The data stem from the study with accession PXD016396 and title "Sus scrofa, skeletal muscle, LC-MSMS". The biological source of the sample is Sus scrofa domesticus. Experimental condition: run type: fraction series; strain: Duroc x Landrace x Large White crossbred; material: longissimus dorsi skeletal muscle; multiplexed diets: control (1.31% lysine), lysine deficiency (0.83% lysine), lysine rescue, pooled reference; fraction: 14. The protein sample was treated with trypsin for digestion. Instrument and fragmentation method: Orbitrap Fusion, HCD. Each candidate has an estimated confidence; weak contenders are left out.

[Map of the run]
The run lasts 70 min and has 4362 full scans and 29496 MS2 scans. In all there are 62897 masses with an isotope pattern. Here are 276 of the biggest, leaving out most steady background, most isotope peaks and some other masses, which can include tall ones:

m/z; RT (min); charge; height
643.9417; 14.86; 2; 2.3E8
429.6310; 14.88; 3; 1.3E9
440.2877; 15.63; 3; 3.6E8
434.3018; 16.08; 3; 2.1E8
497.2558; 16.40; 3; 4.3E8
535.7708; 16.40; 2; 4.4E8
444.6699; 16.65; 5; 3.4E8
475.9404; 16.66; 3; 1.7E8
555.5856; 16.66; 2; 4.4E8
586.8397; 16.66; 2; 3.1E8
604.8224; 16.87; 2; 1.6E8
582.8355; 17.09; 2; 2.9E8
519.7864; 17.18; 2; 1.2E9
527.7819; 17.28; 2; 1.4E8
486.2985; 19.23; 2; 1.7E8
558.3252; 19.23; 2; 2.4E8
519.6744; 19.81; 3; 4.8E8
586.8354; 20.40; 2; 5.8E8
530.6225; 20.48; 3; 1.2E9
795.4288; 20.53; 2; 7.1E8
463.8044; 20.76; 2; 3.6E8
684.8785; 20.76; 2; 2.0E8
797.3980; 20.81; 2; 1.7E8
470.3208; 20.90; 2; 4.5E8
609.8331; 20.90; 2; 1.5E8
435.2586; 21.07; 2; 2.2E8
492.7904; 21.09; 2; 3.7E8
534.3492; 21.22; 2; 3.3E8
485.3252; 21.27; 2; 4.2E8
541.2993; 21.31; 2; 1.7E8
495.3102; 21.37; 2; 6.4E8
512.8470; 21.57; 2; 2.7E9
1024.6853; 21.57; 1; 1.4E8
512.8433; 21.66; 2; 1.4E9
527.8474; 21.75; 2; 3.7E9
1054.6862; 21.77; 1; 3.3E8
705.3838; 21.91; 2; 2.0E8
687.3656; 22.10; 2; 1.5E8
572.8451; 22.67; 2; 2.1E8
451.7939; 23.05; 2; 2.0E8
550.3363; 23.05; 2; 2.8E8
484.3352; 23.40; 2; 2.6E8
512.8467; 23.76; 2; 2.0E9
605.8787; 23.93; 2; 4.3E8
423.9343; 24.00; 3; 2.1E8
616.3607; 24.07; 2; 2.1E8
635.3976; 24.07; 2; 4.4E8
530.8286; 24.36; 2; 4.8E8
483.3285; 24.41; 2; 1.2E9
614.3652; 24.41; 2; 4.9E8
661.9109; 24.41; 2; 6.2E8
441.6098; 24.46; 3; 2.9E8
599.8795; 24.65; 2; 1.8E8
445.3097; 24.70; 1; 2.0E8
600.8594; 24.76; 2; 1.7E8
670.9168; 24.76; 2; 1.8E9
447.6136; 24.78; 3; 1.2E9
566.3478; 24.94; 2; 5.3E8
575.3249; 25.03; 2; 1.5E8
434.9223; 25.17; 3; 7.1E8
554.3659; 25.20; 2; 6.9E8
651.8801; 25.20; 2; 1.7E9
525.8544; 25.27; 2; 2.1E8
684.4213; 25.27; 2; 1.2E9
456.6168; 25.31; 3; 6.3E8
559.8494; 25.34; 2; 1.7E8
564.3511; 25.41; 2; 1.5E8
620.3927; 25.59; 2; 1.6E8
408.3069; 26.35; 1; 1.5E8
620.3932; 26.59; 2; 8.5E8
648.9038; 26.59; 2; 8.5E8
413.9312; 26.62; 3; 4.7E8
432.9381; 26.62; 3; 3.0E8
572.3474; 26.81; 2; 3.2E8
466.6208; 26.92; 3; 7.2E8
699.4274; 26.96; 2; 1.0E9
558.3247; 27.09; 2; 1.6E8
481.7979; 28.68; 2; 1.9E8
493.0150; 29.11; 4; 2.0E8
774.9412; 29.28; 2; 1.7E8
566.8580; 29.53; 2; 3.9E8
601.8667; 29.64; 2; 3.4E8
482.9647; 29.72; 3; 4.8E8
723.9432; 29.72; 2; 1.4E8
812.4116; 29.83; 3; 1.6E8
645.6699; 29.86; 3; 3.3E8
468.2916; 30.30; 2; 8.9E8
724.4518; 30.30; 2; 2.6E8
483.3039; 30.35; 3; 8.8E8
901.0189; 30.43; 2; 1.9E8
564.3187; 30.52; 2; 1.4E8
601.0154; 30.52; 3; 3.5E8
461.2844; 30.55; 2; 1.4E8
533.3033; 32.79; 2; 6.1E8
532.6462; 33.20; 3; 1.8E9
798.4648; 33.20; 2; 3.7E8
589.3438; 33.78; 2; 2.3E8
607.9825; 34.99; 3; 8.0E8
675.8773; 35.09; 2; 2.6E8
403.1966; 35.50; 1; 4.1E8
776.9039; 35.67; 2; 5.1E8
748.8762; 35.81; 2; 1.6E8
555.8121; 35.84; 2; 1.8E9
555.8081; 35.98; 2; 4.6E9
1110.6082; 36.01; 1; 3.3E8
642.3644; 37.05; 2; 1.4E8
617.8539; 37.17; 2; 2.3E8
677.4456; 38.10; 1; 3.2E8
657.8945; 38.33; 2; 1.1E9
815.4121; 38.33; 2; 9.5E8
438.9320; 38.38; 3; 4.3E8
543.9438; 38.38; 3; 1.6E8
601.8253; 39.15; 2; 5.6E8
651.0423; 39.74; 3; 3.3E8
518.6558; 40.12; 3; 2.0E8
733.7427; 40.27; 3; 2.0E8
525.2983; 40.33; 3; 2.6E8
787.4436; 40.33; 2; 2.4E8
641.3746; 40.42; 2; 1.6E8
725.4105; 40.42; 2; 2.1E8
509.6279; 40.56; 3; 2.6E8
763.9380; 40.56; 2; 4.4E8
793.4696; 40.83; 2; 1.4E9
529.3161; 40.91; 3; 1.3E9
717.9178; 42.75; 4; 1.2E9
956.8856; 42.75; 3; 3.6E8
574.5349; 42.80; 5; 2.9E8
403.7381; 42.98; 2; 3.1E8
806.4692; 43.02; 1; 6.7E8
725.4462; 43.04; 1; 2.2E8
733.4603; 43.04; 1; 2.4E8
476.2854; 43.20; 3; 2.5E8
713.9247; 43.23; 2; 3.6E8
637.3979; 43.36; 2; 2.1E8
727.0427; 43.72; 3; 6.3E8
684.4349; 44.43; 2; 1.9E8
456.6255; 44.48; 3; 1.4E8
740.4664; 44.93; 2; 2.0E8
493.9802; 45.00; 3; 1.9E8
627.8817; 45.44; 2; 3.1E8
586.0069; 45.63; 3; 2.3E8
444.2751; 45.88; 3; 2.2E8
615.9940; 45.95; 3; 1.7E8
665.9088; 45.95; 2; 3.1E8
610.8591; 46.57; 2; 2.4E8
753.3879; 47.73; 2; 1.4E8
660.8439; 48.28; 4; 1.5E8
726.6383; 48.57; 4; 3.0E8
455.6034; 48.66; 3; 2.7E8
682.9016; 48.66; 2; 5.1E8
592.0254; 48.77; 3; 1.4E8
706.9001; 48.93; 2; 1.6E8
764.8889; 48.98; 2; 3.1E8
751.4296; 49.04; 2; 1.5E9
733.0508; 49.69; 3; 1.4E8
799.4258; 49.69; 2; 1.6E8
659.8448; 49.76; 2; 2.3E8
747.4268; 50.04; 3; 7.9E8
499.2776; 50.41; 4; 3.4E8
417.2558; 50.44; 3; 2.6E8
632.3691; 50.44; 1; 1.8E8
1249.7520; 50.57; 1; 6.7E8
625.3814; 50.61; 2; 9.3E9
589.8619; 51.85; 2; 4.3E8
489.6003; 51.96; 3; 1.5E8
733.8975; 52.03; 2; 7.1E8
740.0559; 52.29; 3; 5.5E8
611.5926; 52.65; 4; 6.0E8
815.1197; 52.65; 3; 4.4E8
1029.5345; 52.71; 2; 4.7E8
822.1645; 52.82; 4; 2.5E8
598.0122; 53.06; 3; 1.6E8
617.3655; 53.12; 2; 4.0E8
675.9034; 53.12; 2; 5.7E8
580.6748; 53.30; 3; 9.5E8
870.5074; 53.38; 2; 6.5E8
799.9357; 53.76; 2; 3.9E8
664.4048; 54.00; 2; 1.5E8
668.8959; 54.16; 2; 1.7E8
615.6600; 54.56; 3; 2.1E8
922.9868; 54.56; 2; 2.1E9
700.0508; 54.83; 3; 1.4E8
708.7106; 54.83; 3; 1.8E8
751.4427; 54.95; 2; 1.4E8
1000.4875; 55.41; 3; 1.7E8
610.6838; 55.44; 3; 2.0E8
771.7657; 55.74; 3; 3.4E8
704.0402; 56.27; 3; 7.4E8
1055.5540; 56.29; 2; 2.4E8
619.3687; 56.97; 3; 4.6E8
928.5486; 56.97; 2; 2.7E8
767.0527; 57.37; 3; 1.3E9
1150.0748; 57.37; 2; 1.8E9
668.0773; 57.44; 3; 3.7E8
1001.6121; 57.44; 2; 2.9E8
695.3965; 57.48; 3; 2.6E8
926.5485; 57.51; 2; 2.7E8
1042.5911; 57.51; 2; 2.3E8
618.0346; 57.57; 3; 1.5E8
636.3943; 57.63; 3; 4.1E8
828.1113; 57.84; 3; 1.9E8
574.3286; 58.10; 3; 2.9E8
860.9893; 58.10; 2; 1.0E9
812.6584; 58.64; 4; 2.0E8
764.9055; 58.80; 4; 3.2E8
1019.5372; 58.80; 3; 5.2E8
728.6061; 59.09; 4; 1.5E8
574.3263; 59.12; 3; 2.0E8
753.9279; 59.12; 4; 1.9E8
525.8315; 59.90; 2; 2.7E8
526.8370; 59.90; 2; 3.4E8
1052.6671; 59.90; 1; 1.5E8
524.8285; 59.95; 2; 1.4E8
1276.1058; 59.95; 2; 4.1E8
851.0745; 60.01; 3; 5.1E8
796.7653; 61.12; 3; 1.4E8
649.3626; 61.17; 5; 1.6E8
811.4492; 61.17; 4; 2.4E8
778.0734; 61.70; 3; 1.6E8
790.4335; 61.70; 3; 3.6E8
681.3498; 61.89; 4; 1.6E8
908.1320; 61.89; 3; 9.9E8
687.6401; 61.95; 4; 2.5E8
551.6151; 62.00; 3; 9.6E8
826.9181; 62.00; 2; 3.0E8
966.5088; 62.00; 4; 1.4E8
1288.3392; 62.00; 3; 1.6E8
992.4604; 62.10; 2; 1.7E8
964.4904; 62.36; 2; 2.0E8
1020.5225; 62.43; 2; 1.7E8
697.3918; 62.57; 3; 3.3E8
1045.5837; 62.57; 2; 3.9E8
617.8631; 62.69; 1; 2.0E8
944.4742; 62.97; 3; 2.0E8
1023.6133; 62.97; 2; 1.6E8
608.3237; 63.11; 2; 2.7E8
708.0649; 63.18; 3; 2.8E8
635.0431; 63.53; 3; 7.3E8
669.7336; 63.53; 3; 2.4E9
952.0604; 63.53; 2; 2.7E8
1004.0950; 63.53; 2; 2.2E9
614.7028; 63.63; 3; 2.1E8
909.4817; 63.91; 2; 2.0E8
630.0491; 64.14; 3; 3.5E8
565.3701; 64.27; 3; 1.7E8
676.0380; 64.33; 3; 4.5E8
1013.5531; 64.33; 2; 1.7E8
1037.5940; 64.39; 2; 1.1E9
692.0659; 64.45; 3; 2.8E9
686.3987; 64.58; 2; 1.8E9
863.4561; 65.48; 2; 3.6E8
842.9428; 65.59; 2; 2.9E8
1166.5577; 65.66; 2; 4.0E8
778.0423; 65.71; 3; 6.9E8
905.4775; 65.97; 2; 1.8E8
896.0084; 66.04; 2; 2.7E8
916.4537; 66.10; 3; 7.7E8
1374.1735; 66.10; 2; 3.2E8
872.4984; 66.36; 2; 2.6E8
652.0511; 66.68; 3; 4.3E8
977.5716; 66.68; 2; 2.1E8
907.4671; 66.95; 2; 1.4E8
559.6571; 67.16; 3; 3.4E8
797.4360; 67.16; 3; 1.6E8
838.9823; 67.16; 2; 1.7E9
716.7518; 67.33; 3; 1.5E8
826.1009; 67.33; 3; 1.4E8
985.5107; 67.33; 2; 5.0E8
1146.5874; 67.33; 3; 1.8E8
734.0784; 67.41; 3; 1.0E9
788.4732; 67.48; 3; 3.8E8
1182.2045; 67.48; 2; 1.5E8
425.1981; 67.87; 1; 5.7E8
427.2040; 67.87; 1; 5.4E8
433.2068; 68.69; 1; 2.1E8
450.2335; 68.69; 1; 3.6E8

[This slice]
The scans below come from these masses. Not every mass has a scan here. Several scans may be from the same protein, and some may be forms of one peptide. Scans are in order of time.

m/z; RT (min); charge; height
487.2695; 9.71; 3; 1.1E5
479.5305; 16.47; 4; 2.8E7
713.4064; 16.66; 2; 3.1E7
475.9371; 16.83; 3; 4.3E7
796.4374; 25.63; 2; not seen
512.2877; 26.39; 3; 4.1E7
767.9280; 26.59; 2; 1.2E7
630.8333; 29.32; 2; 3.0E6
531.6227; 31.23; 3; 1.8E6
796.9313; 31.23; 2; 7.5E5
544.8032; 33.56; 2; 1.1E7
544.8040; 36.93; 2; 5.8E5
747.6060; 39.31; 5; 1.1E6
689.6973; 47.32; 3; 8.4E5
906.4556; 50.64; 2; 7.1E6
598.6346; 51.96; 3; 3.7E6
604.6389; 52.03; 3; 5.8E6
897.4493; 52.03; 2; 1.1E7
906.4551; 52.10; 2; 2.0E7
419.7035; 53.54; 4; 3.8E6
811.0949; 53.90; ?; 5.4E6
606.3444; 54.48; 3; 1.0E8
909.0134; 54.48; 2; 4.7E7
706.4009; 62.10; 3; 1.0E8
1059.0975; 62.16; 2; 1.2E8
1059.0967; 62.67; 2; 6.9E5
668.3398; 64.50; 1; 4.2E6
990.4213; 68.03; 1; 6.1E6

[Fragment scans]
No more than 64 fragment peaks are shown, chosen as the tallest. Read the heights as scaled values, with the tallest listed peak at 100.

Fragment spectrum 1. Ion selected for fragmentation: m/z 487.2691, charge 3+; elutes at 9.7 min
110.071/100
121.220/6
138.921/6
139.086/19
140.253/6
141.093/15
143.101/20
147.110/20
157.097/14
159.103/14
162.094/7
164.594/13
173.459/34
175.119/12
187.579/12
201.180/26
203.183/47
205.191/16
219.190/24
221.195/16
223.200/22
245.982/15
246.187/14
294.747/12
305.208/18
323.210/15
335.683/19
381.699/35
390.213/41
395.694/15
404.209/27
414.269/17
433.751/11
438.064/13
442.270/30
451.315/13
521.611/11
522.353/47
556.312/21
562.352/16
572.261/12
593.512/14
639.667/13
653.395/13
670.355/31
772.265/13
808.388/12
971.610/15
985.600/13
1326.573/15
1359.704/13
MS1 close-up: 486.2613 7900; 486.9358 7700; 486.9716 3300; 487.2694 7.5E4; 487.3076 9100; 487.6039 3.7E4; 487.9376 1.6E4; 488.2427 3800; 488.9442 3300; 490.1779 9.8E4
Candidates: {"[iTRAQ8plex]-HNNHMAK[iTRAQ8plex]": "confident, 99%"}
Protein: Creatine kinase M-type (CKM, Q5XLD3) (or a close relative)
Interpreted peaks: 110.071 is imm H; 522.353 is y2; 670.355 is b3; 442.270 is b1; 404.209 is b4²⁺; 556.312 is b2; 335.683 is b3²⁺; 395.694 is b4-NH3²⁺; 653.395 is y3; 451.315 is y1

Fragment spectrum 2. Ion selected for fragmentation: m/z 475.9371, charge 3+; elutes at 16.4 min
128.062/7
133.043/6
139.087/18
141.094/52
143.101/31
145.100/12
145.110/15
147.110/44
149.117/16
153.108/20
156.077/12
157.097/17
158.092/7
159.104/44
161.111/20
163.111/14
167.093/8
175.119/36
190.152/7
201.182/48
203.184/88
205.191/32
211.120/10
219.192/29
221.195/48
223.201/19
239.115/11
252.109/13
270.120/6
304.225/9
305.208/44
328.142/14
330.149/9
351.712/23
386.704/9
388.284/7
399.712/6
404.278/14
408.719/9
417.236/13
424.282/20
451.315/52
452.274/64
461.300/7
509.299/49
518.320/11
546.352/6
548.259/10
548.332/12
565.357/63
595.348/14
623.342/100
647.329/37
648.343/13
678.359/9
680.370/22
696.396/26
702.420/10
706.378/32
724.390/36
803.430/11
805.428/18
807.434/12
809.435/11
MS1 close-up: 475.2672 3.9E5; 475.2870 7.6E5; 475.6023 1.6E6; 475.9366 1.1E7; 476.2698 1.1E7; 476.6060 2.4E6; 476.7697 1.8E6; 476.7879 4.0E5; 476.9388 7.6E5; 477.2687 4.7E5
Candidates: {"[iTRAQ8plex]-FGNTHNK[iTRAQ8plex]": "confident, 99%"}
Protein: Creatine kinase M-type (CKM, Q5XLD3)
Interpreted peaks: 623.342 is b3; 452.274 is b1; 565.357 is y2; 451.315 is y1; 509.299 is b2; 724.390 is b4; 706.378 is b4-H2O; 696.396 is a4; 351.712 is y3²⁺; 424.282 is a1; 595.348 is a3; 548.332 is y2-NH3; 702.420 is y3

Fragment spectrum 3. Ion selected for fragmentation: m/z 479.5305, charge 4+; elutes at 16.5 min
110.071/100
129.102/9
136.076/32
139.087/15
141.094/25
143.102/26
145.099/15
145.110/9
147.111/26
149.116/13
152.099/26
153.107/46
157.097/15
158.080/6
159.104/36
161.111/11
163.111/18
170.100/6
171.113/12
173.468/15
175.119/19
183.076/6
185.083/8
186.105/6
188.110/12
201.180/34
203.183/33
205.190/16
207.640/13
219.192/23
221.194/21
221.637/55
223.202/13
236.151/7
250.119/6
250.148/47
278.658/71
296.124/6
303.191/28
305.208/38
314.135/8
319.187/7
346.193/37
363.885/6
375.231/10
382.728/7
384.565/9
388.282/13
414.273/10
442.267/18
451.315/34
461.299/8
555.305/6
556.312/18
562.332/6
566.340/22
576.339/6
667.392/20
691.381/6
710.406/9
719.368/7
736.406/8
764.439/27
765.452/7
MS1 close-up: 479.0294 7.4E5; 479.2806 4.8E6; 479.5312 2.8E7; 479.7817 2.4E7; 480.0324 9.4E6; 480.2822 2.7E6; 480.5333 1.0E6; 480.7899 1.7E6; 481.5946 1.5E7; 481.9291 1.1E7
Candidates: {"[iTRAQ8plex]-HGGYK[iTRAQ8plex]PTDK[iTRAQ8plex]": "confident, 99%"}
Protein: Creatine kinase M-type (CKM, Q5XLD3)
Interpreted peaks: 110.071 is imm H; 278.658 is b3²⁺; 221.637 is b1²⁺; 250.148 is b2²⁺; 305.208 is whole tag; 451.315 is y1; 136.076 is imm Y; 764.439 is y4; 566.340 is y2; 667.392 is y3; 556.312 is b3; 442.267 is b1; 414.273 is a1; 384.565 is b5³⁺; 710.406 is GGYK[iTRAQ8plex] internal; 719.368 is b4; 691.381 is a4; 576.339 is b5²⁺

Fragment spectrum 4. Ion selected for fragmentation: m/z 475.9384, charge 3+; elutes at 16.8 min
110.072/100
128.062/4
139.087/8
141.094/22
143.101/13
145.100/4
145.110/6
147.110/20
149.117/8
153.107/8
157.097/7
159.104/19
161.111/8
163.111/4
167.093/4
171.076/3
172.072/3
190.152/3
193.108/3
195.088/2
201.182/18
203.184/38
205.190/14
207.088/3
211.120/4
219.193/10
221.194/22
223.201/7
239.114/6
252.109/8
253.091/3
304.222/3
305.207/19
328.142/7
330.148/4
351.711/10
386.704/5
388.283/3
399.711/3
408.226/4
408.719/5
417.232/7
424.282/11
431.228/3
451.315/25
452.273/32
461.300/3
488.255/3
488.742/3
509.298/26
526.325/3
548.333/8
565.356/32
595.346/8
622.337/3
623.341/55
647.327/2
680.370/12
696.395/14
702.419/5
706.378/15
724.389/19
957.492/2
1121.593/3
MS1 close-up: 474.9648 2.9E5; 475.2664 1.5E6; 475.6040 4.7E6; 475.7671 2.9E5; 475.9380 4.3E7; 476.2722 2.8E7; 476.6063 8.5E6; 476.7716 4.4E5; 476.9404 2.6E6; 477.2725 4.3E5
Same precursor as scan 2 and at about the same time. Shared peaks include that scan's b1, b2, b3, b4, y1, y2, y3 and y3²⁺.
Candidates: {"[iTRAQ8plex]-FGNTHNK[iTRAQ8plex]": "confident, 99%"}
Protein: Creatine kinase M-type (CKM, Q5XLD3)
Interpreted peaks: 110.072 is imm H; 623.341 is b3; 565.356 is y2; 452.273 is b1; 509.298 is b2; 451.315 is y1; 724.389 is b4; 706.378 is b4-H2O; 696.395 is a4; 424.282 is a1; 351.711 is y3²⁺; 252.109 is HN internal; 548.333 is y2-NH3; 595.346 is a3; 239.114 is TH internal; 702.419 is y3; 488.255 is b6²⁺; 431.228 is b5²⁺; 172.072 is GN internal

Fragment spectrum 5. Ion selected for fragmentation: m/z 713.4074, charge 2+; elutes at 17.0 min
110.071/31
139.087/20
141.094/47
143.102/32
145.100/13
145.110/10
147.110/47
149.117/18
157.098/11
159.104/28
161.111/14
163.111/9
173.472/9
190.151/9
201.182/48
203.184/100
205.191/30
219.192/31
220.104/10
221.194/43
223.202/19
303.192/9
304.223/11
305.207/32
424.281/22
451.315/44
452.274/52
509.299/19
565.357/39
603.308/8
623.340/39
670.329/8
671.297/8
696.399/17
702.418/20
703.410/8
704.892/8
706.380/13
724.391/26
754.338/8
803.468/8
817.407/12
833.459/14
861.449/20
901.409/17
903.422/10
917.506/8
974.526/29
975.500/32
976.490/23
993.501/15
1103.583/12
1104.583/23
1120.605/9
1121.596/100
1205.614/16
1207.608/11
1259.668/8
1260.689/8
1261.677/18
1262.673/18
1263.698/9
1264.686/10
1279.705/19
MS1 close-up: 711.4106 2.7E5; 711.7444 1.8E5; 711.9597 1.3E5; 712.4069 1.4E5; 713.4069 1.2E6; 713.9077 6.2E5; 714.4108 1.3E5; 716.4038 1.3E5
Same neutral mass as scan 4, in a different charge state and at about the same time. Shared peaks include that scan's b1, b2, b3, b4, y1, y2 and y3.
Candidates: {"[iTRAQ8plex]-FGNTHNK[iTRAQ8plex]": "confident, 99%"}
Protein: Creatine kinase M-type (CKM, Q5XLD3)
Interpreted peaks: 452.274 is b1; 451.315 is y1; 565.357 is y2; 623.340 is b3; 975.500 is b6; 110.071 is imm H; 974.526 is y6; 724.391 is b4; 424.281 is a1; 702.418 is y3; 861.449 is b5; 509.299 is b2; 696.399 is a4; 833.459 is a5; 706.380 is b4-H2O; 704.892 is p-NH3²⁺; 803.468 is y4; 917.506 is y5

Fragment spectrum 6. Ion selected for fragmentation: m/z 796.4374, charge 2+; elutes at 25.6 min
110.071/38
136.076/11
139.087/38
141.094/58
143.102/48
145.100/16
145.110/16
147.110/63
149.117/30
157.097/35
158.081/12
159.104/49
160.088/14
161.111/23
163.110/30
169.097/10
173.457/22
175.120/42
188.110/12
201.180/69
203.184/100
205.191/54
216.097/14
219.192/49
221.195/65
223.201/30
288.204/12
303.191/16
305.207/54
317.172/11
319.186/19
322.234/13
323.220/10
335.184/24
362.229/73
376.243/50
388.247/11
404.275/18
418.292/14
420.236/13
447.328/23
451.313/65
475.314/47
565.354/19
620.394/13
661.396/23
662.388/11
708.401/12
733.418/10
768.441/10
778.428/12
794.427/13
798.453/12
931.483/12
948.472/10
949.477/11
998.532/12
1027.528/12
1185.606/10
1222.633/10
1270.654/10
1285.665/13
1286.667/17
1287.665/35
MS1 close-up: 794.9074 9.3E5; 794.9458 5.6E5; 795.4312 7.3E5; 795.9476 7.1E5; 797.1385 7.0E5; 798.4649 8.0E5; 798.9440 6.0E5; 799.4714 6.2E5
Candidates: {"[iTRAQ8plex]-GIWHNDNK[iTRAQ8plex]": "confident, 99%"}
Protein: Creatine kinase M-type (CKM, Q5XLD3) (or a close relative)
Interpreted peaks: 362.229 is b1; 451.313 is y1; 475.314 is b2; 110.071 is imm H; 447.328 is a2; 661.396 is b3; 565.354 is y2; 794.427 is y4; 798.453 is b4; 931.483 is y5; 1027.528 is b6; 662.388 is y3-H2O

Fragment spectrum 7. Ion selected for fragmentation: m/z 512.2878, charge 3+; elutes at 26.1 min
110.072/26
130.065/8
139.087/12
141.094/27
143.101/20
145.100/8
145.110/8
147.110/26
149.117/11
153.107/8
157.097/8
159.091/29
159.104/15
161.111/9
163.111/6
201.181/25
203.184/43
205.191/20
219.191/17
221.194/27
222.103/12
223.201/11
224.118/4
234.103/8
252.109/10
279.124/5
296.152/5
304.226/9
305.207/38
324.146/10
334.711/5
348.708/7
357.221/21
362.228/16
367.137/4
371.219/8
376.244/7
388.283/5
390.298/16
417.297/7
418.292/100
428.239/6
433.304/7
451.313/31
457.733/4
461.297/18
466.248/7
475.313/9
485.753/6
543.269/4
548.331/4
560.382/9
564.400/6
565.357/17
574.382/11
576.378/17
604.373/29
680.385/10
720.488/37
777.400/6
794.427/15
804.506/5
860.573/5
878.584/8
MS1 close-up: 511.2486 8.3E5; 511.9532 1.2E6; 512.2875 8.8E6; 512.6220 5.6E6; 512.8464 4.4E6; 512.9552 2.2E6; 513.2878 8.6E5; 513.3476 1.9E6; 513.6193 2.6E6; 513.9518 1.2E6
Compared with scan 6, this peptide measures about 57.02 Da lighter. Recurring here: scan 6's y1, y2 and y4. Shifted by that mass: scan 6's b2 to 418.292 (b1 here), b3 to 604.373 (b2 here).
Candidates: {"[iTRAQ8plex]-IWHNDNK[iTRAQ8plex]": "confident, 99%"}
Protein: Creatine kinase M-type (CKM, Q5XLD3) (or a close relative)
Interpreted peaks: 418.292 is b1; 451.313 is y1; 159.091 is imm W; 604.373 is b2; 110.072 is imm H; 565.357 is y2; 576.378 is a2; 390.298 is a1; 794.427 is y4; 680.385 is y3; 371.219 is b3²⁺; 433.304 is y1-H2O; 466.248 is y5²⁺; 428.239 is b4²⁺; 485.753 is b5²⁺; 777.400 is y4-NH3; 457.733 is y5-NH3²⁺; 548.331 is y2-NH3

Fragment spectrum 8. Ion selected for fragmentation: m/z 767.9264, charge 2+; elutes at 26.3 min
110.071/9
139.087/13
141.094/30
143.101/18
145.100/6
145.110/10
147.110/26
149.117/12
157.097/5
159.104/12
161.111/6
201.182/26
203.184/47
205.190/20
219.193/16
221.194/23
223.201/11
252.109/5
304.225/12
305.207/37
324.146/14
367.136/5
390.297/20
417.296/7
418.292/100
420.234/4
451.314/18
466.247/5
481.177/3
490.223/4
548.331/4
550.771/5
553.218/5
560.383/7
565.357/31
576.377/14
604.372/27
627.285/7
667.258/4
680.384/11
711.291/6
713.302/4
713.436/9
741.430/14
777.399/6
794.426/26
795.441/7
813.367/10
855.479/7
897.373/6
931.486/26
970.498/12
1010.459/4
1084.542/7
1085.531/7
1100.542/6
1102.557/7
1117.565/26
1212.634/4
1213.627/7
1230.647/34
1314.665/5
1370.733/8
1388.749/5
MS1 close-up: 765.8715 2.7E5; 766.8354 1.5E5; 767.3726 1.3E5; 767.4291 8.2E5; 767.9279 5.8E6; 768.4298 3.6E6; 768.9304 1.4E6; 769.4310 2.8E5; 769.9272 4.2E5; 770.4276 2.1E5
The same neutral mass as scan 7, at another charge and at about the same time. Shared peaks include scan 7's b1, b2, y1, y2, y3, y4 and y5²⁺.
Candidates: {"[iTRAQ8plex]-IWHNDNK[iTRAQ8plex]": "confident, 99%"}
Protein: Creatine kinase M-type (CKM, Q5XLD3) (or a close relative)
Interpreted peaks: 418.292 is b1; 565.357 is y2; 604.372 is b2; 931.486 is y5; 1117.565 is y6; 794.426 is y4; 390.297 is a1; 451.314 is y1; 576.377 is a2; 741.430 is b3; 324.146 is WH internal; 970.498 is b5; 680.384 is y3; 713.436 is a3; 110.071 is imm H; 855.479 is b4; 1084.542 is b6; 1100.542 is y6-NH3; 777.399 is y4-NH3; 252.109 is HN internal; 466.247 is y5²⁺; 550.771 is y6-NH3²⁺; 367.136 is HND internal; 548.331 is y2-NH3; 481.177 is HNDN internal

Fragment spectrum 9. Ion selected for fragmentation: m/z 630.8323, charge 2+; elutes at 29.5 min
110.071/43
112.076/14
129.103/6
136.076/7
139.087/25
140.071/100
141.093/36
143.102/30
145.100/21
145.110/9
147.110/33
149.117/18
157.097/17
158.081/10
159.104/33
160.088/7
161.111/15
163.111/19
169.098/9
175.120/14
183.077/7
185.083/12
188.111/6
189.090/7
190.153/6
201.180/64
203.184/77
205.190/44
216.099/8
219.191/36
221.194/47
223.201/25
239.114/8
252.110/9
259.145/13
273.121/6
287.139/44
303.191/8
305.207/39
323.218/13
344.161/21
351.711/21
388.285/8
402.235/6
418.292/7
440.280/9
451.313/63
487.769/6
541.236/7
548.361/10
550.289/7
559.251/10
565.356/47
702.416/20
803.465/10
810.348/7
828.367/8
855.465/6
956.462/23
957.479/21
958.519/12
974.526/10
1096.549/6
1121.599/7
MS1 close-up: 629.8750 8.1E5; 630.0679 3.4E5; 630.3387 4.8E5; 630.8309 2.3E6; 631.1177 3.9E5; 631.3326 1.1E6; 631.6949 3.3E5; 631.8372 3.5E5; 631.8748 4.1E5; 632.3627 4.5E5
Relative to scan 2, this peptide measures about 165.14 Da lighter. Recurring here: scan 2's y1, y2 and y3. Moved by the same mass: scan 2's b1 to 287.139 (b2 here), b2 to 344.161 (b3 here), b4 to 559.251 (b5 here).
Candidates: {"[Acetyl]-PFGNTHNK[iTRAQ8plex]": "confident, 99%"}
Protein: Creatine kinase M-type (CKM, Q5XLD3)
Interpreted peaks: 140.071 is b1; 451.313 is y1; 565.356 is y2; 287.139 is b2; 110.071 is imm H; 344.161 is b3; 702.416 is y3; 112.076 is a1; 259.145 is a2; 559.251 is b5; 974.526 is y6; 803.465 is y4; 541.236 is b5-H2O; 810.348 is b7; 1121.599 is y7; 487.769 is y6²⁺; 402.235 is y4²⁺

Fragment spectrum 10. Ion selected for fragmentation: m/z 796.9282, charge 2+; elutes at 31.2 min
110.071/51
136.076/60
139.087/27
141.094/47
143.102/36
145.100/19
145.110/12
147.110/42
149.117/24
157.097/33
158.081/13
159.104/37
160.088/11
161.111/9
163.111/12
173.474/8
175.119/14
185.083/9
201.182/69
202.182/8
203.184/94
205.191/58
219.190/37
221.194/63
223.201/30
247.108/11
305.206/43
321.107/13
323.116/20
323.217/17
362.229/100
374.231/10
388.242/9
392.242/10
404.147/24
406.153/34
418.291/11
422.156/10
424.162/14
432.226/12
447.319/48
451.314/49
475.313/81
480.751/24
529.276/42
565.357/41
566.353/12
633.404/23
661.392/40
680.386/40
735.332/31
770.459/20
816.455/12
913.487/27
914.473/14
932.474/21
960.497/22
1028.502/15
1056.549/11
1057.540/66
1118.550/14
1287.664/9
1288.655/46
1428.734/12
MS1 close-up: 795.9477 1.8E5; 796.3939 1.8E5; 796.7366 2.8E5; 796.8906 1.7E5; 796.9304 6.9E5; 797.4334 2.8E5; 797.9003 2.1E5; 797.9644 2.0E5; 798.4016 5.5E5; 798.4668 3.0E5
Against scan 6, the neutral mass is about 0.98 Da heavier. Recurring here: that scan's b1, b2, b3, y1 and y2. Moved by the same mass: scan 6's b6 to 1028.502, y5 to 932.474.
Candidates: {"[iTRAQ8plex]-GIWHN[Deamidated]DNK[iTRAQ8plex]": "confident, 99%"}
Protein: Creatine kinase M-type (CKM, Q5XLD3) (or a close relative)
Interpreted peaks: 362.229 is b1; 475.313 is b2; 110.071 is imm H; 451.314 is y1; 447.319 is a2; 565.357 is y2; 680.386 is y3; 661.392 is b3; 913.487 is b5; 633.404 is a3; 932.474 is y5; 1028.502 is b6; 1118.550 is y6; 914.473 is y5-H2O

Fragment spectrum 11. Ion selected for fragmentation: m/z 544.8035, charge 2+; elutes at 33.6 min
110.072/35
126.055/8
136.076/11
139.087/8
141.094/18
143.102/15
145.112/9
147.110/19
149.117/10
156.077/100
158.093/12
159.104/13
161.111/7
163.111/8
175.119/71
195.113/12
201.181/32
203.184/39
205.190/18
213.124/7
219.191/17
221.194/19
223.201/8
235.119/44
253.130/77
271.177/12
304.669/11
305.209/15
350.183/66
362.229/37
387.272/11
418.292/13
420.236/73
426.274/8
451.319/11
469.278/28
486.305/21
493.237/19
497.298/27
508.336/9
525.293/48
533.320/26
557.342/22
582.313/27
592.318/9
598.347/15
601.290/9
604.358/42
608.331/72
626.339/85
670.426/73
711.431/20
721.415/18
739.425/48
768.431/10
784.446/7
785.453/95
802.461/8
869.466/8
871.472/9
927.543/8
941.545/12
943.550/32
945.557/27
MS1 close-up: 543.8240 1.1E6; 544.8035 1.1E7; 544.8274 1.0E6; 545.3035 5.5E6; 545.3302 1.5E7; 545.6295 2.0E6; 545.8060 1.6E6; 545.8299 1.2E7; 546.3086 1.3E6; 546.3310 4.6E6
Candidates: {"[iTRAQ8plex]-GYTLPPH": "confident, 99%"}
Protein: Creatine kinase M-type (CKM, Q5XLD3)
Interpreted peaks: 156.077 is y1; 626.339 is b3; 253.130 is y2; 608.331 is b3-H2O; 350.183 is y3; 525.293 is b2; 739.425 is b4; 235.119 is y2-H2O; 362.229 is b1; 110.072 is imm H; 497.298 is a2; 711.431 is a4; 721.415 is b4-H2O; 305.209 is whole tag; 598.347 is a3; 136.076 is imm Y

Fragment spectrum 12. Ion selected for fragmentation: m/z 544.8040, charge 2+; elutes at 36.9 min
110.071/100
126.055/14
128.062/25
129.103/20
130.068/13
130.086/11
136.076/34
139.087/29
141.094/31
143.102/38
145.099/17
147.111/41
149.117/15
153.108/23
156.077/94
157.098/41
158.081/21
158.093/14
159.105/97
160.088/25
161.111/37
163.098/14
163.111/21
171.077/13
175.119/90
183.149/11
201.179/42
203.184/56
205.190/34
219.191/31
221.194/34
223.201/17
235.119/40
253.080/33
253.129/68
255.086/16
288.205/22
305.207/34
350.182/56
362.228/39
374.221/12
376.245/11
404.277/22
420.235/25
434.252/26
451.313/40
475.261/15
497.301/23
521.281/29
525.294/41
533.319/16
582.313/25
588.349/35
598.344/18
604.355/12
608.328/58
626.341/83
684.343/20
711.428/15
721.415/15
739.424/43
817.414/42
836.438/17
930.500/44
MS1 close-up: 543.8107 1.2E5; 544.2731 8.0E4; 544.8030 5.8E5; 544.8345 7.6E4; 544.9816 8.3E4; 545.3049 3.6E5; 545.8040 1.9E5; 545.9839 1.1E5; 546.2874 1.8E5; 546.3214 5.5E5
The same precursor as scan 11, but 3 min later. Recurring here: scan 11's b1, b2, b3, b4, y1, y2 and y3.
Candidates: {"[iTRAQ8plex]-GYTLPPH": "confident, 99%"}
Protein: Creatine kinase M-type (CKM, Q5XLD3)
Interpreted peaks: 110.071 is imm H; 156.077 is y1; 626.341 is b3; 253.129 is y2; 608.328 is b3-H2O; 350.182 is y3; 739.424 is b4; 525.294 is b2; 235.119 is y2-H2O; 362.228 is b1; 136.076 is imm Y; 497.301 is a2; 598.344 is a3; 721.415 is b4-H2O; 711.428 is a4

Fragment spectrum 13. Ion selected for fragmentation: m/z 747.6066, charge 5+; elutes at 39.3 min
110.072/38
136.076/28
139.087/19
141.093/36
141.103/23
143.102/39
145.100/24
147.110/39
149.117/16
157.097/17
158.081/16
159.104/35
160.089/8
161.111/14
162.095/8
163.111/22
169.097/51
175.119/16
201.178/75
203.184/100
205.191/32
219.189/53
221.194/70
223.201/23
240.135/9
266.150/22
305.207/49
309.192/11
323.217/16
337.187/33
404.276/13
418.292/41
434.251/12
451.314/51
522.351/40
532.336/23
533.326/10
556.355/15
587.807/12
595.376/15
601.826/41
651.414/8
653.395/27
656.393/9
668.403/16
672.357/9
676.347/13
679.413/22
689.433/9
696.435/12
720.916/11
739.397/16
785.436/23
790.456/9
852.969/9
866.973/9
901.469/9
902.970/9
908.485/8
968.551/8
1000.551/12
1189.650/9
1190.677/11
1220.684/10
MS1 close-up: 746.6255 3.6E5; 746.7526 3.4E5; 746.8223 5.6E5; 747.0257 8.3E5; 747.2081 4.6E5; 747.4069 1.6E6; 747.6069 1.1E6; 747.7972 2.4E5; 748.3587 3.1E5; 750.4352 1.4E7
Candidates: {"[iTRAQ8plex]-LNFK[iTRAQ8plex]AEEEYPDLSK[iTRAQ8plex]HNNHMAK[iTRAQ8plex] via the M+2 peak": "fairly confident, 85%", "[iTRAQ8plex]-LNFK[iTRAQ8plex]AEEEYPDLSK[iTRAQ8plex]HN[Deamidated]NHMAK[iTRAQ8plex] via the M+1 peak": "doubtful, 10%", "[iTRAQ8plex]-LNFK[iTRAQ8plex]AEEEYPDLSK[iTRAQ8plex]HNN[Deamidated]HMAK[iTRAQ8plex] via the M+1 peak": "doubtful, 5%"}
Either deamidation, or the instrument picked a heavier isotope.
Protein: Creatine kinase M-type (CKM, Q5XLD3)
Interpreted peaks, taking the likeliest candidate: 451.314 is y1; 418.292 is b1; 522.351 is y2; 110.072 is imm H; 136.076 is imm Y; 653.395 is y3; 532.336 is b2; 785.436 is b8²⁺; 679.413 is b3; 556.355 is b4²⁺; 1000.551 is y12²⁺; 720.916 is b7²⁺; 866.973 is b9²⁺; 790.456 is y4; 656.393 is b6²⁺; 651.414 is a3

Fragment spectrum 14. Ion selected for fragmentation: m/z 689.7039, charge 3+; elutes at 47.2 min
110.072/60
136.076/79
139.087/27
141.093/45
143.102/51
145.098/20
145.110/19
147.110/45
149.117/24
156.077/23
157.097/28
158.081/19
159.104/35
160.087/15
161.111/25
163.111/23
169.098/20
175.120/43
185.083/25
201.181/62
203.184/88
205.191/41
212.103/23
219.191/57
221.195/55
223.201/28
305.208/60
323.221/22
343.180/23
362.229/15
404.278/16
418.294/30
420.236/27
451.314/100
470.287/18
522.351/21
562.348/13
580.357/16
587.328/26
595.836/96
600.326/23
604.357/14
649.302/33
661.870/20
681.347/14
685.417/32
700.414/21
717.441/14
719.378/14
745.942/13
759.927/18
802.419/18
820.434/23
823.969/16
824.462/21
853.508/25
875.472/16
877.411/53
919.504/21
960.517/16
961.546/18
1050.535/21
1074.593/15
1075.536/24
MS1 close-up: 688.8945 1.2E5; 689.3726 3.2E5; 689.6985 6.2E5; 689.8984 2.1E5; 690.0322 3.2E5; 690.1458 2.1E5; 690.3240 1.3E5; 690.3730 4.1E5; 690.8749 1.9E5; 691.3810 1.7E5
Candidates: {"[iTRAQ8plex]-GGDDLDPNYVLSSRVR": "fairly confident, 90%"}
Protein: Creatine kinase M-type (CKM, Q5XLD3) (or a close relative)
Interpreted peaks: 595.836 is y10²⁺; 136.076 is imm Y; 877.411 is b6; 175.120 is y1; 649.302 is b4; 587.328 is y5-NH3; 700.414 is y6-NH3; 961.546 is y8-H2O; 362.229 is b1; 717.441 is y6; 604.357 is y5

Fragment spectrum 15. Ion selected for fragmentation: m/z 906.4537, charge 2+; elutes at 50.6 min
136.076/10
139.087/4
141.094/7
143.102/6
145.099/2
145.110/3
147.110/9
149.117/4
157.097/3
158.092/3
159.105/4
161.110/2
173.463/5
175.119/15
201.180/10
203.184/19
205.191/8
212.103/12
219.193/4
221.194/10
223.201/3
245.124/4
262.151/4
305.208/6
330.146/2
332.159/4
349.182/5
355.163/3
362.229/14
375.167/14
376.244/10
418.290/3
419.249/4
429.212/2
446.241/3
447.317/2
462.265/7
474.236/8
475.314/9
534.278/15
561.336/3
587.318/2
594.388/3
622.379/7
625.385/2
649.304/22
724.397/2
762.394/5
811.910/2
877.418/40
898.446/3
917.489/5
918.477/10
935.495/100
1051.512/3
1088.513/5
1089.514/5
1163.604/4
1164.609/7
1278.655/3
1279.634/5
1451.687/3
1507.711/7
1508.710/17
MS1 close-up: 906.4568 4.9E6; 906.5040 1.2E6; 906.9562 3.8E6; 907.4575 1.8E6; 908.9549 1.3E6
Compared with scan 14, this peptide measures about 255.20 Da lighter. Recurring here: that scan's b1, b4, b6 and y1.
Candidates: {"[iTRAQ8plex]-GGDDLDPNYVLSSR": "confident, 99%"}
Protein: Creatine kinase M-type (CKM, Q5XLD3) (or a close relative)
Interpreted peaks: 935.495 is y8; 877.418 is b6; 649.304 is b4; 534.278 is b3; 175.119 is y1; 362.229 is b1; 375.167 is PNY internal; 212.103 is PN internal; 918.477 is y8-NH3; 136.076 is imm Y; 474.236 is PNYV internal; 462.265 is y4; 349.182 is y3; 1089.514 is b8+i; 1088.513 is b8; 917.489 is y8-H2O; 762.394 is b5; 1163.604 is y10; 262.151 is y2; 245.124 is y2-NH3; 419.249 is b2; 332.159 is y3-NH3; 158.092 is y1-NH3; 561.336 is y5; 724.397 is y6; 587.318 is PNYVL internal

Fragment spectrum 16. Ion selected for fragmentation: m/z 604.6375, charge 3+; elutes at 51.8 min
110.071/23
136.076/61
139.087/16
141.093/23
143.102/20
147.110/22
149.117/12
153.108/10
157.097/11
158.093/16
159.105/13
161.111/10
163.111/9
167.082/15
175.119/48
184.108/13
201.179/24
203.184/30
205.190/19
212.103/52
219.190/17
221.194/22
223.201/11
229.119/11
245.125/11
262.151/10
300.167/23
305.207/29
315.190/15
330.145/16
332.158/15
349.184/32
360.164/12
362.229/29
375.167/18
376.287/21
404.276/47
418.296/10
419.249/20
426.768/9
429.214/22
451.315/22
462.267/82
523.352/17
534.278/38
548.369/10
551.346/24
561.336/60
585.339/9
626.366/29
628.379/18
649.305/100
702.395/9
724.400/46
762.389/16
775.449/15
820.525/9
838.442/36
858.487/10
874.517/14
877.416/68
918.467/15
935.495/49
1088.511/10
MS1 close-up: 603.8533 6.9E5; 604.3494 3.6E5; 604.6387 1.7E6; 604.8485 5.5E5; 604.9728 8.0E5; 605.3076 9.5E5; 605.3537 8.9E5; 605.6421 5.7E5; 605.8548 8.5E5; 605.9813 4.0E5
The same neutral mass as scan 15, in a different charge state. Shared peaks include that scan's b8, y1, y2, y3, y4, y5, y6 and y8.
Candidates: {"[iTRAQ8plex]-GGDDLDPNYVLSSR": "confident, 99%"}
Protein: Creatine kinase M-type (CKM, Q5XLD3) (or a close relative)
Interpreted peaks: 649.305 is b4; 462.267 is y4; 877.416 is b6; 136.076 is imm Y; 561.336 is y5; 212.103 is PN internal; 935.495 is y8; 175.119 is y1; 724.400 is y6; 534.278 is b3; 838.442 is y7; 349.184 is y3; 362.229 is b1; 419.249 is b2; 375.167 is PNY internal; 158.093 is y1-NH3; 762.389 is b5; 332.158 is y3-NH3; 918.467 is y8-NH3; 184.108 is PN-CO internal; 229.119 is DL internal; 245.125 is y2-NH3; 1088.511 is b8; 262.151 is y2

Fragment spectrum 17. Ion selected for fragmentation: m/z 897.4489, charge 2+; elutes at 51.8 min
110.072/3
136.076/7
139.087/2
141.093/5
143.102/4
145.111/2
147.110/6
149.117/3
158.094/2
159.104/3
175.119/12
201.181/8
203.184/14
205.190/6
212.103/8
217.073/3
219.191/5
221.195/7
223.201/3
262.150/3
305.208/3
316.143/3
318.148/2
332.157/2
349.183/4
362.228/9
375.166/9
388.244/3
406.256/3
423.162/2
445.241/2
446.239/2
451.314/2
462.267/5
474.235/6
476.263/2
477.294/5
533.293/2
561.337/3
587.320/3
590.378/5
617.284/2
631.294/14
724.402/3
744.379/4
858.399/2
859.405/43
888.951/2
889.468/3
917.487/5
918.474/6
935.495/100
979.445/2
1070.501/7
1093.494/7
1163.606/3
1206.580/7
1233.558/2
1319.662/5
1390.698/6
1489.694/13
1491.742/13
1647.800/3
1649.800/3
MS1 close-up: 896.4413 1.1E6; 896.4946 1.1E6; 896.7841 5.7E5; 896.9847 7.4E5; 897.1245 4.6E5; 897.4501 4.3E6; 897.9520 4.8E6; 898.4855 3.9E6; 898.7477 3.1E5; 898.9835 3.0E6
Candidates: {"[iTRAQ8plex]-GGD[Dehydrated]DLDPNYVLSSR": "tentative, 45%", "[iTRAQ8plex]-GGDD[Dehydrated]LDPNYVLSSR": "tentative, 45%"}
The peaks do not settle the modification site.
Protein: Creatine kinase M-type (CKM, Q5XLD3) (or a close relative)
Interpreted peaks, taking the likeliest candidate: 935.495 is y8; 859.405 is b6; 631.294 is b4; 175.119 is y1; 375.166 is PNY internal; 362.228 is b1; 212.103 is PN internal; 136.076 is imm Y; 1070.501 is b8; 918.474 is y8-NH3; 474.235 is PNYV internal; 917.487 is y8-H2O; 462.267 is y4; 349.183 is y3; 744.379 is b5; 724.402 is y6; 561.337 is y5; 262.150 is y2; 587.320 is PNYVL internal; 1163.606 is y10; 158.094 is y1-NH3; 332.157 is y3-NH3; 888.951 is p-NH3²⁺; 1233.558 is b9; 445.241 is y4-NH3

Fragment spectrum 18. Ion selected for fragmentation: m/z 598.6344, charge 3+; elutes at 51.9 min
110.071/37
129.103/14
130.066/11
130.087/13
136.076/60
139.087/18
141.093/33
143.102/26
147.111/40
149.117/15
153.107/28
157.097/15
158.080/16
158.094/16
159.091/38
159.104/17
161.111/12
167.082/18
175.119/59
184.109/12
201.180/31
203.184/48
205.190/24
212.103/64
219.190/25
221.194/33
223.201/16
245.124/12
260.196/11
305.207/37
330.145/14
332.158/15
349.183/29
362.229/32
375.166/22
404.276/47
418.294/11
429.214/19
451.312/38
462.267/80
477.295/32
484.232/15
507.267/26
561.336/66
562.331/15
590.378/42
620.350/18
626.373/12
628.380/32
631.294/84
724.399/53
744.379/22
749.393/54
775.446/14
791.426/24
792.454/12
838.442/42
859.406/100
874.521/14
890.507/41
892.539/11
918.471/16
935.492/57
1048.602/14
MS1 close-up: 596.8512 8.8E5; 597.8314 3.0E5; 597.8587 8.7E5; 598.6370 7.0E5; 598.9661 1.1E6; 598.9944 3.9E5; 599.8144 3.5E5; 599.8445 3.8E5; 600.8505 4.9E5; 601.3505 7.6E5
Candidates: {"[iTRAQ8plex]-GGDD[Dehydrated]LDPNYVLSSR": "tentative, 45%", "[iTRAQ8plex]-GGD[Dehydrated]DLDPNYVLSSR": "tentative, 45%"}
The peaks do not settle the modification site.
Protein: Creatine kinase M-type (CKM, Q5XLD3) (or a close relative)
Interpreted peaks, taking the likeliest candidate: 859.406 is b6; 631.294 is b4; 462.267 is y4; 561.336 is y5; 136.076 is imm Y; 175.119 is y1; 935.492 is y8; 724.399 is y6; 838.442 is y7; 349.183 is y3; 375.166 is PNY internal; 744.379 is b5; 158.094 is y1-NH3; 918.471 is y8-NH3; 332.158 is y3-NH3; 245.124 is y2-NH3

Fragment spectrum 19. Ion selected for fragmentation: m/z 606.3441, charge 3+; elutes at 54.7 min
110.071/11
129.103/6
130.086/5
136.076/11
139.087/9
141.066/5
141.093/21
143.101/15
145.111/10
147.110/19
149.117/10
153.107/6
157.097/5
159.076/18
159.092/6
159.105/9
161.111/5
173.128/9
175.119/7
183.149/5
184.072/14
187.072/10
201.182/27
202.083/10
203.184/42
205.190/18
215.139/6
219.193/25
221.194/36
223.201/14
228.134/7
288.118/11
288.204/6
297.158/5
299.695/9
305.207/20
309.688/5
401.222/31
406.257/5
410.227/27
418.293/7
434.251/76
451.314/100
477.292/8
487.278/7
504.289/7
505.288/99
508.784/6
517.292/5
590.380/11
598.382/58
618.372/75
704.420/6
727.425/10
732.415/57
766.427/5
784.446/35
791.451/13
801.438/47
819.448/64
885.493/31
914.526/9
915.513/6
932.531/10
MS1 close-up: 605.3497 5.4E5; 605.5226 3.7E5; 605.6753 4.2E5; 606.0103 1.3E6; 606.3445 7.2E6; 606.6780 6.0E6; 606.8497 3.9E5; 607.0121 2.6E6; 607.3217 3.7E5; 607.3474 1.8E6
Candidates: {"[iTRAQ8plex]-EALNSLTGEFK[iTRAQ8plex]": "confident, 99%"}
Protein: Creatine kinase M-type (CKM, Q5XLD3)
Interpreted peaks: 451.314 is y1; 505.288 is b2; 434.251 is b1; 618.372 is b3; 819.448 is b5; 598.382 is y2; 732.415 is b4; 801.438 is b5-H2O; 784.446 is y4; 885.493 is y5; 159.076 is TG internal; 184.072 is NS-H2O internal; 791.451 is a5; 288.118 is TGE internal; 590.380 is a3; 202.083 is NS internal; 187.072 is GE internal; 727.425 is y3; 932.531 is b6; 299.695 is y2²⁺; 914.526 is b6-H2O; 477.292 is a2; 487.278 is b2-H2O; 228.134 is LN internal; 215.139 is LT internal; 704.420 is a4; 141.066 is TG-H2O internal; 406.257 is a1

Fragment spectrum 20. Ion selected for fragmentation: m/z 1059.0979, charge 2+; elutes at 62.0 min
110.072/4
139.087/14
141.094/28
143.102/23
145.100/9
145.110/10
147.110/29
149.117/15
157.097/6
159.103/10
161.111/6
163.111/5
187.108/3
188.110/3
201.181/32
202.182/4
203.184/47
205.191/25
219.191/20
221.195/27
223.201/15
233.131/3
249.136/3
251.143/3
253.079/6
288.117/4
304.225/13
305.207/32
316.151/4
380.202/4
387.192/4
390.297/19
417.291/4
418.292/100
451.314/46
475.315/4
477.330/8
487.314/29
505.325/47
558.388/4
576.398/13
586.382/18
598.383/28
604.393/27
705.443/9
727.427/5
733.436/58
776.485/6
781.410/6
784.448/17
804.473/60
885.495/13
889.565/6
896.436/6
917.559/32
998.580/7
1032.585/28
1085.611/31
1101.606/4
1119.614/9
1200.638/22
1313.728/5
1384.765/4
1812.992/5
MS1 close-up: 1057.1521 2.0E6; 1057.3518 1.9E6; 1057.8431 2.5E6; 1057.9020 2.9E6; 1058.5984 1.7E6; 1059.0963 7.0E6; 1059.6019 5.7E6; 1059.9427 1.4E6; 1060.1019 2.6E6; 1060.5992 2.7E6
Against scan 19, the neutral mass is about 300.17 Da heavier. Recurring here: that scan's y1, y2, y3, y4 and y5. Moved by the same mass: scan 19's b4 to 1032.585 (b7 here), b5 to 1119.614 (b8 here).
Candidates: {"[iTRAQ8plex]-LSVEALN[Deamidated]SLTGEFK[iTRAQ8plex]": "confident, 99%"}
Protein: Creatine kinase M-type (CKM, Q5XLD3)
Interpreted peaks: 418.292 is b1; 804.473 is b5; 733.436 is b4; 505.325 is b2; 451.314 is y1; 917.559 is b6; 1085.611 is y7; 487.314 is b2-H2O; 598.383 is y2; 1032.585 is b7; 604.393 is b3; 1200.638 is y8; 390.297 is a1; 586.382 is b3-H2O; 784.448 is y4; 885.495 is y5; 576.398 is a3; 705.443 is a4; 1119.614 is b8; 477.330 is a2; 998.580 is y6; 889.565 is a6; 727.427 is y3; 1313.728 is y9; 1101.606 is b8-H2O; 316.151 is SVE internal; 288.117 is TGE internal; 1384.765 is y10; 187.108 is SV internal

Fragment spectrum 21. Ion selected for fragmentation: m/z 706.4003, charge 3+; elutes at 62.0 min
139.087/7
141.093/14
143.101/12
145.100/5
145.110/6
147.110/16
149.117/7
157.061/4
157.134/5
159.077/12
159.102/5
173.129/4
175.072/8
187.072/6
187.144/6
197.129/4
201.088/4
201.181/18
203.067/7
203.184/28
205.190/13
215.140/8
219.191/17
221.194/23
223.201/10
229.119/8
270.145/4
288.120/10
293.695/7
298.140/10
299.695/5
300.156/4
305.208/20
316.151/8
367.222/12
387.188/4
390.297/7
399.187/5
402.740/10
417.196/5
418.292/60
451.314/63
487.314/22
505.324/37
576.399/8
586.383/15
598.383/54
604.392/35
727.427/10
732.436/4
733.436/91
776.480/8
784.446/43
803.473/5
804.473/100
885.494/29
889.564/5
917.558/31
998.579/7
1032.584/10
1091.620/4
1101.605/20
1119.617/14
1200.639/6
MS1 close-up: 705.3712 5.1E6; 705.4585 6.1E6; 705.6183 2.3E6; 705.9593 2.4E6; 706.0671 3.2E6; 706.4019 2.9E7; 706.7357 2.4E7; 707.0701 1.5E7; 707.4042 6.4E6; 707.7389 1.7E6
The same neutral mass as scan 20, at another charge and at about the same time. Shared peaks include scan 20's b8, y1, y2, y3, y4, y5, y6 and y8.
Candidates: {"[iTRAQ8plex]-LSVEALN[Deamidated]SLTGEFK[iTRAQ8plex]": "confident, 99%"}
Protein: Creatine kinase M-type (CKM, Q5XLD3)
Interpreted peaks: 804.473 is b5; 733.436 is b4; 451.314 is y1; 418.292 is b1; 598.383 is y2; 784.446 is y4; 505.324 is b2; 604.392 is b3; 917.558 is b6; 885.494 is y5; 487.314 is b2-H2O; 1101.605 is b8-H2O; 586.383 is b3-H2O; 1119.617 is b8; 159.077 is TG internal; 288.120 is TGE internal; 298.140 is SVE-H2O internal; 727.427 is y3; 1032.584 is b7; 175.072 is N[Deamidated]S-CO internal; 576.399 is a3; 316.151 is SVE internal; 229.119 is VE internal; 776.480 is a5; 215.140 is LT internal; 390.297 is a1; 998.579 is y6; 203.067 is N[Deamidated]S internal; 187.072 is GE internal; 1200.639 is y8; 187.144 is LT-CO internal; 417.196 is N[Deamidated]SLT internal; 299.695 is y2²⁺; 889.564 is a6; 197.129 is LT-H2O internal; 387.188 is SVEA internal; 1091.620 is a8; 300.156 is VEA internal; 201.088 is EA internal

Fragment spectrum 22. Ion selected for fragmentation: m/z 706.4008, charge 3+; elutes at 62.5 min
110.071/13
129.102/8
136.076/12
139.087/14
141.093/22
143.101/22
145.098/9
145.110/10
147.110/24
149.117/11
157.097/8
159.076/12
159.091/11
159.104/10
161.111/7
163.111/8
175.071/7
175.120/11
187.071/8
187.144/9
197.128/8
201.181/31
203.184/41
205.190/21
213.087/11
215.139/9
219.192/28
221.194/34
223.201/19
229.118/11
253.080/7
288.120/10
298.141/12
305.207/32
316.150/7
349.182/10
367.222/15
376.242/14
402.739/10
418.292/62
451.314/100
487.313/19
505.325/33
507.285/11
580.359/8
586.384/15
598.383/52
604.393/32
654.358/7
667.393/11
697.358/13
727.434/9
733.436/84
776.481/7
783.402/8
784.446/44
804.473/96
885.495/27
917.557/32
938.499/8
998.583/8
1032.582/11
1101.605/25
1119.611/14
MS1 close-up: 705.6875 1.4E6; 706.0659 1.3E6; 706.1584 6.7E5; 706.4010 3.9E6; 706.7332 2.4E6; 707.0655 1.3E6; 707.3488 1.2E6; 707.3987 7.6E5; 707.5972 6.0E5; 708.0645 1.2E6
The same neutral mass as scan 20, at another charge. Recurring here: that scan's b6, b7, b8, y1, y2, y4, y5 and y6.
Candidates: {"[iTRAQ8plex]-LSVEALN[Deamidated]SLTGEFK[iTRAQ8plex]": "confident, 99%"}
Protein: Creatine kinase M-type (CKM, Q5XLD3)
Interpreted peaks: 451.314 is y1; 804.473 is b5; 733.436 is b4; 418.292 is b1; 598.383 is y2; 784.446 is y4; 505.325 is b2; 917.557 is b6; 604.393 is b3; 885.495 is y5; 1101.605 is b8-H2O; 487.313 is b2-H2O; 586.384 is b3-H2O; 1119.611 is b8; 159.076 is TG internal; 298.141 is SVE-H2O internal; 1032.582 is b7; 229.118 is VE internal; 288.120 is TGE internal; 215.139 is LT internal; 187.144 is LT-CO internal; 187.071 is GE internal; 197.128 is LT-H2O internal; 998.583 is y6; 776.481 is a5; 316.150 is SVE internal

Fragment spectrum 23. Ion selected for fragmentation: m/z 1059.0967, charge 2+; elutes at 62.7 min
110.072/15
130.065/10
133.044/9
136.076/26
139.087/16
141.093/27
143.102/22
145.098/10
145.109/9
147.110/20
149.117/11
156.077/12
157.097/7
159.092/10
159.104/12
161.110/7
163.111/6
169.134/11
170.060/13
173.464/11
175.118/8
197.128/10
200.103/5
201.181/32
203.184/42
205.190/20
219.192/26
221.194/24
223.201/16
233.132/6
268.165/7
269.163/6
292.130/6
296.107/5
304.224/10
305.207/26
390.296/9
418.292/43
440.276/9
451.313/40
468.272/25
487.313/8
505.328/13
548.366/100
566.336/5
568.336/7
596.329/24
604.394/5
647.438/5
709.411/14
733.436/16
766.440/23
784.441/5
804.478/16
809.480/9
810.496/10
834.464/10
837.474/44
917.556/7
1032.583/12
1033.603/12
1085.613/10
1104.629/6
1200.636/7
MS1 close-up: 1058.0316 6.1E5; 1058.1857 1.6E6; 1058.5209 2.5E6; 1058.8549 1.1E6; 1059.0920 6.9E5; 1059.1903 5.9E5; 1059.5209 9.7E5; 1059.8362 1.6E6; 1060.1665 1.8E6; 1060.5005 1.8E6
The same neutral mass as scan 21, in a different charge state. Recurring here: that scan's b3, b4, b5, b6, b7, y1, y4 and y8.
Candidates: {"[iTRAQ8plex]-LSVEALN[Deamidated]SLTGEFK[iTRAQ8plex]": "confident, 99%"}
Protein: Creatine kinase M-type (CKM, Q5XLD3)
Interpreted peaks: 418.292 is b1; 451.313 is y1; 766.440 is y4-H2O; 733.436 is b4; 804.478 is b5; 709.411 is y3-H2O; 505.328 is b2; 1032.583 is b7; 1085.613 is y7; 390.296 is a1; 487.313 is b2-H2O; 1200.636 is y8; 917.556 is b6; 604.394 is b3; 784.441 is y4

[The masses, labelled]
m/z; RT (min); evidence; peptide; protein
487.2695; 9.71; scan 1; [iTRAQ8plex]-HNNHMAK[iTRAQ8plex]; CKM (or a close relative)
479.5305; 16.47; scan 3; [iTRAQ8plex]-HGGYK[iTRAQ8plex]PTDK[iTRAQ8plex]; CKM
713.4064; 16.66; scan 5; [iTRAQ8plex]-FGNTHNK[iTRAQ8plex]; CKM
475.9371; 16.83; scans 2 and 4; [iTRAQ8plex]-FGNTHNK[iTRAQ8plex]; CKM
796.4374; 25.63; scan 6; [iTRAQ8plex]-GIWHNDNK[iTRAQ8plex]; CKM (or a close relative)
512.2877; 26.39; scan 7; [iTRAQ8plex]-IWHNDNK[iTRAQ8plex]; CKM (or a close relative)
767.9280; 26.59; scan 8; [iTRAQ8plex]-IWHNDNK[iTRAQ8plex]; CKM (or a close relative)
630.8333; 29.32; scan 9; [Acetyl]-PFGNTHNK[iTRAQ8plex]; CKM
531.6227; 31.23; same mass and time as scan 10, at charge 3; [iTRAQ8plex]-GIWHN[Deamidated]DNK[iTRAQ8plex]; CKM (or a close relative)
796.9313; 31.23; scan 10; [iTRAQ8plex]-GIWHN[Deamidated]DNK[iTRAQ8plex]; CKM (or a close relative)
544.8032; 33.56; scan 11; [iTRAQ8plex]-GYTLPPH; CKM
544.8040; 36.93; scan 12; [iTRAQ8plex]-GYTLPPH; CKM
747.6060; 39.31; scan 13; [iTRAQ8plex]-LNFK[iTRAQ8plex]AEEEYPDLSK[iTRAQ8plex]HNNHMAK[iTRAQ8plex] via the M+2 peak; CKM
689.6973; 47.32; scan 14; [iTRAQ8plex]-GGDDLDPNYVLSSRVR; CKM (or a close relative)
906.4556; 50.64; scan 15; [iTRAQ8plex]-GGDDLDPNYVLSSR; CKM (or a close relative)
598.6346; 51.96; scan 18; [iTRAQ8plex]-GGDD[Dehydrated]LDPNYVLSSR (site uncertain); CKM (or a close relative)
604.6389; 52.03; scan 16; [iTRAQ8plex]-GGDDLDPNYVLSSR; CKM (or a close relative)
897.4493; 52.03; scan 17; [iTRAQ8plex]-GGD[Dehydrated]DLDPNYVLSSR (site uncertain); CKM (or a close relative)
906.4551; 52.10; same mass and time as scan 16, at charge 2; [iTRAQ8plex]-GGDDLDPNYVLSSR; CKM (or a close relative)
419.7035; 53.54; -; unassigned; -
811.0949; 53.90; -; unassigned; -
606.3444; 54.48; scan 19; [iTRAQ8plex]-EALNSLTGEFK[iTRAQ8plex]; CKM
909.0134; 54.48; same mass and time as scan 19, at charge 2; [iTRAQ8plex]-EALNSLTGEFK[iTRAQ8plex]; CKM
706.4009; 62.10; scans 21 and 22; [iTRAQ8plex]-LSVEALN[Deamidated]SLTGEFK[iTRAQ8plex]; CKM
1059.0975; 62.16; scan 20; [iTRAQ8plex]-LSVEALN[Deamidated]SLTGEFK[iTRAQ8plex]; CKM
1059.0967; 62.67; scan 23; [iTRAQ8plex]-LSVEALN[Deamidated]SLTGEFK[iTRAQ8plex]; CKM
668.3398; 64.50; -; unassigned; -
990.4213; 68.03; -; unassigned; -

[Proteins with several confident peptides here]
- Scans 1, 2, 3, 4, 5, 6, 7, 8, 9, 10, 11, 12, 13, 14, 15, 16, 17, 18, 19, 20, 21, 22 and 23: 12 peptides of Creatine kinase M-type (CKM, Q5XLD3). These scans cover residues 2-9, 12-32, 97-105, 117-132, 139-145, 157-170 and 216-223 of its 381 residues. 5 of the peptides could also come from a close relative.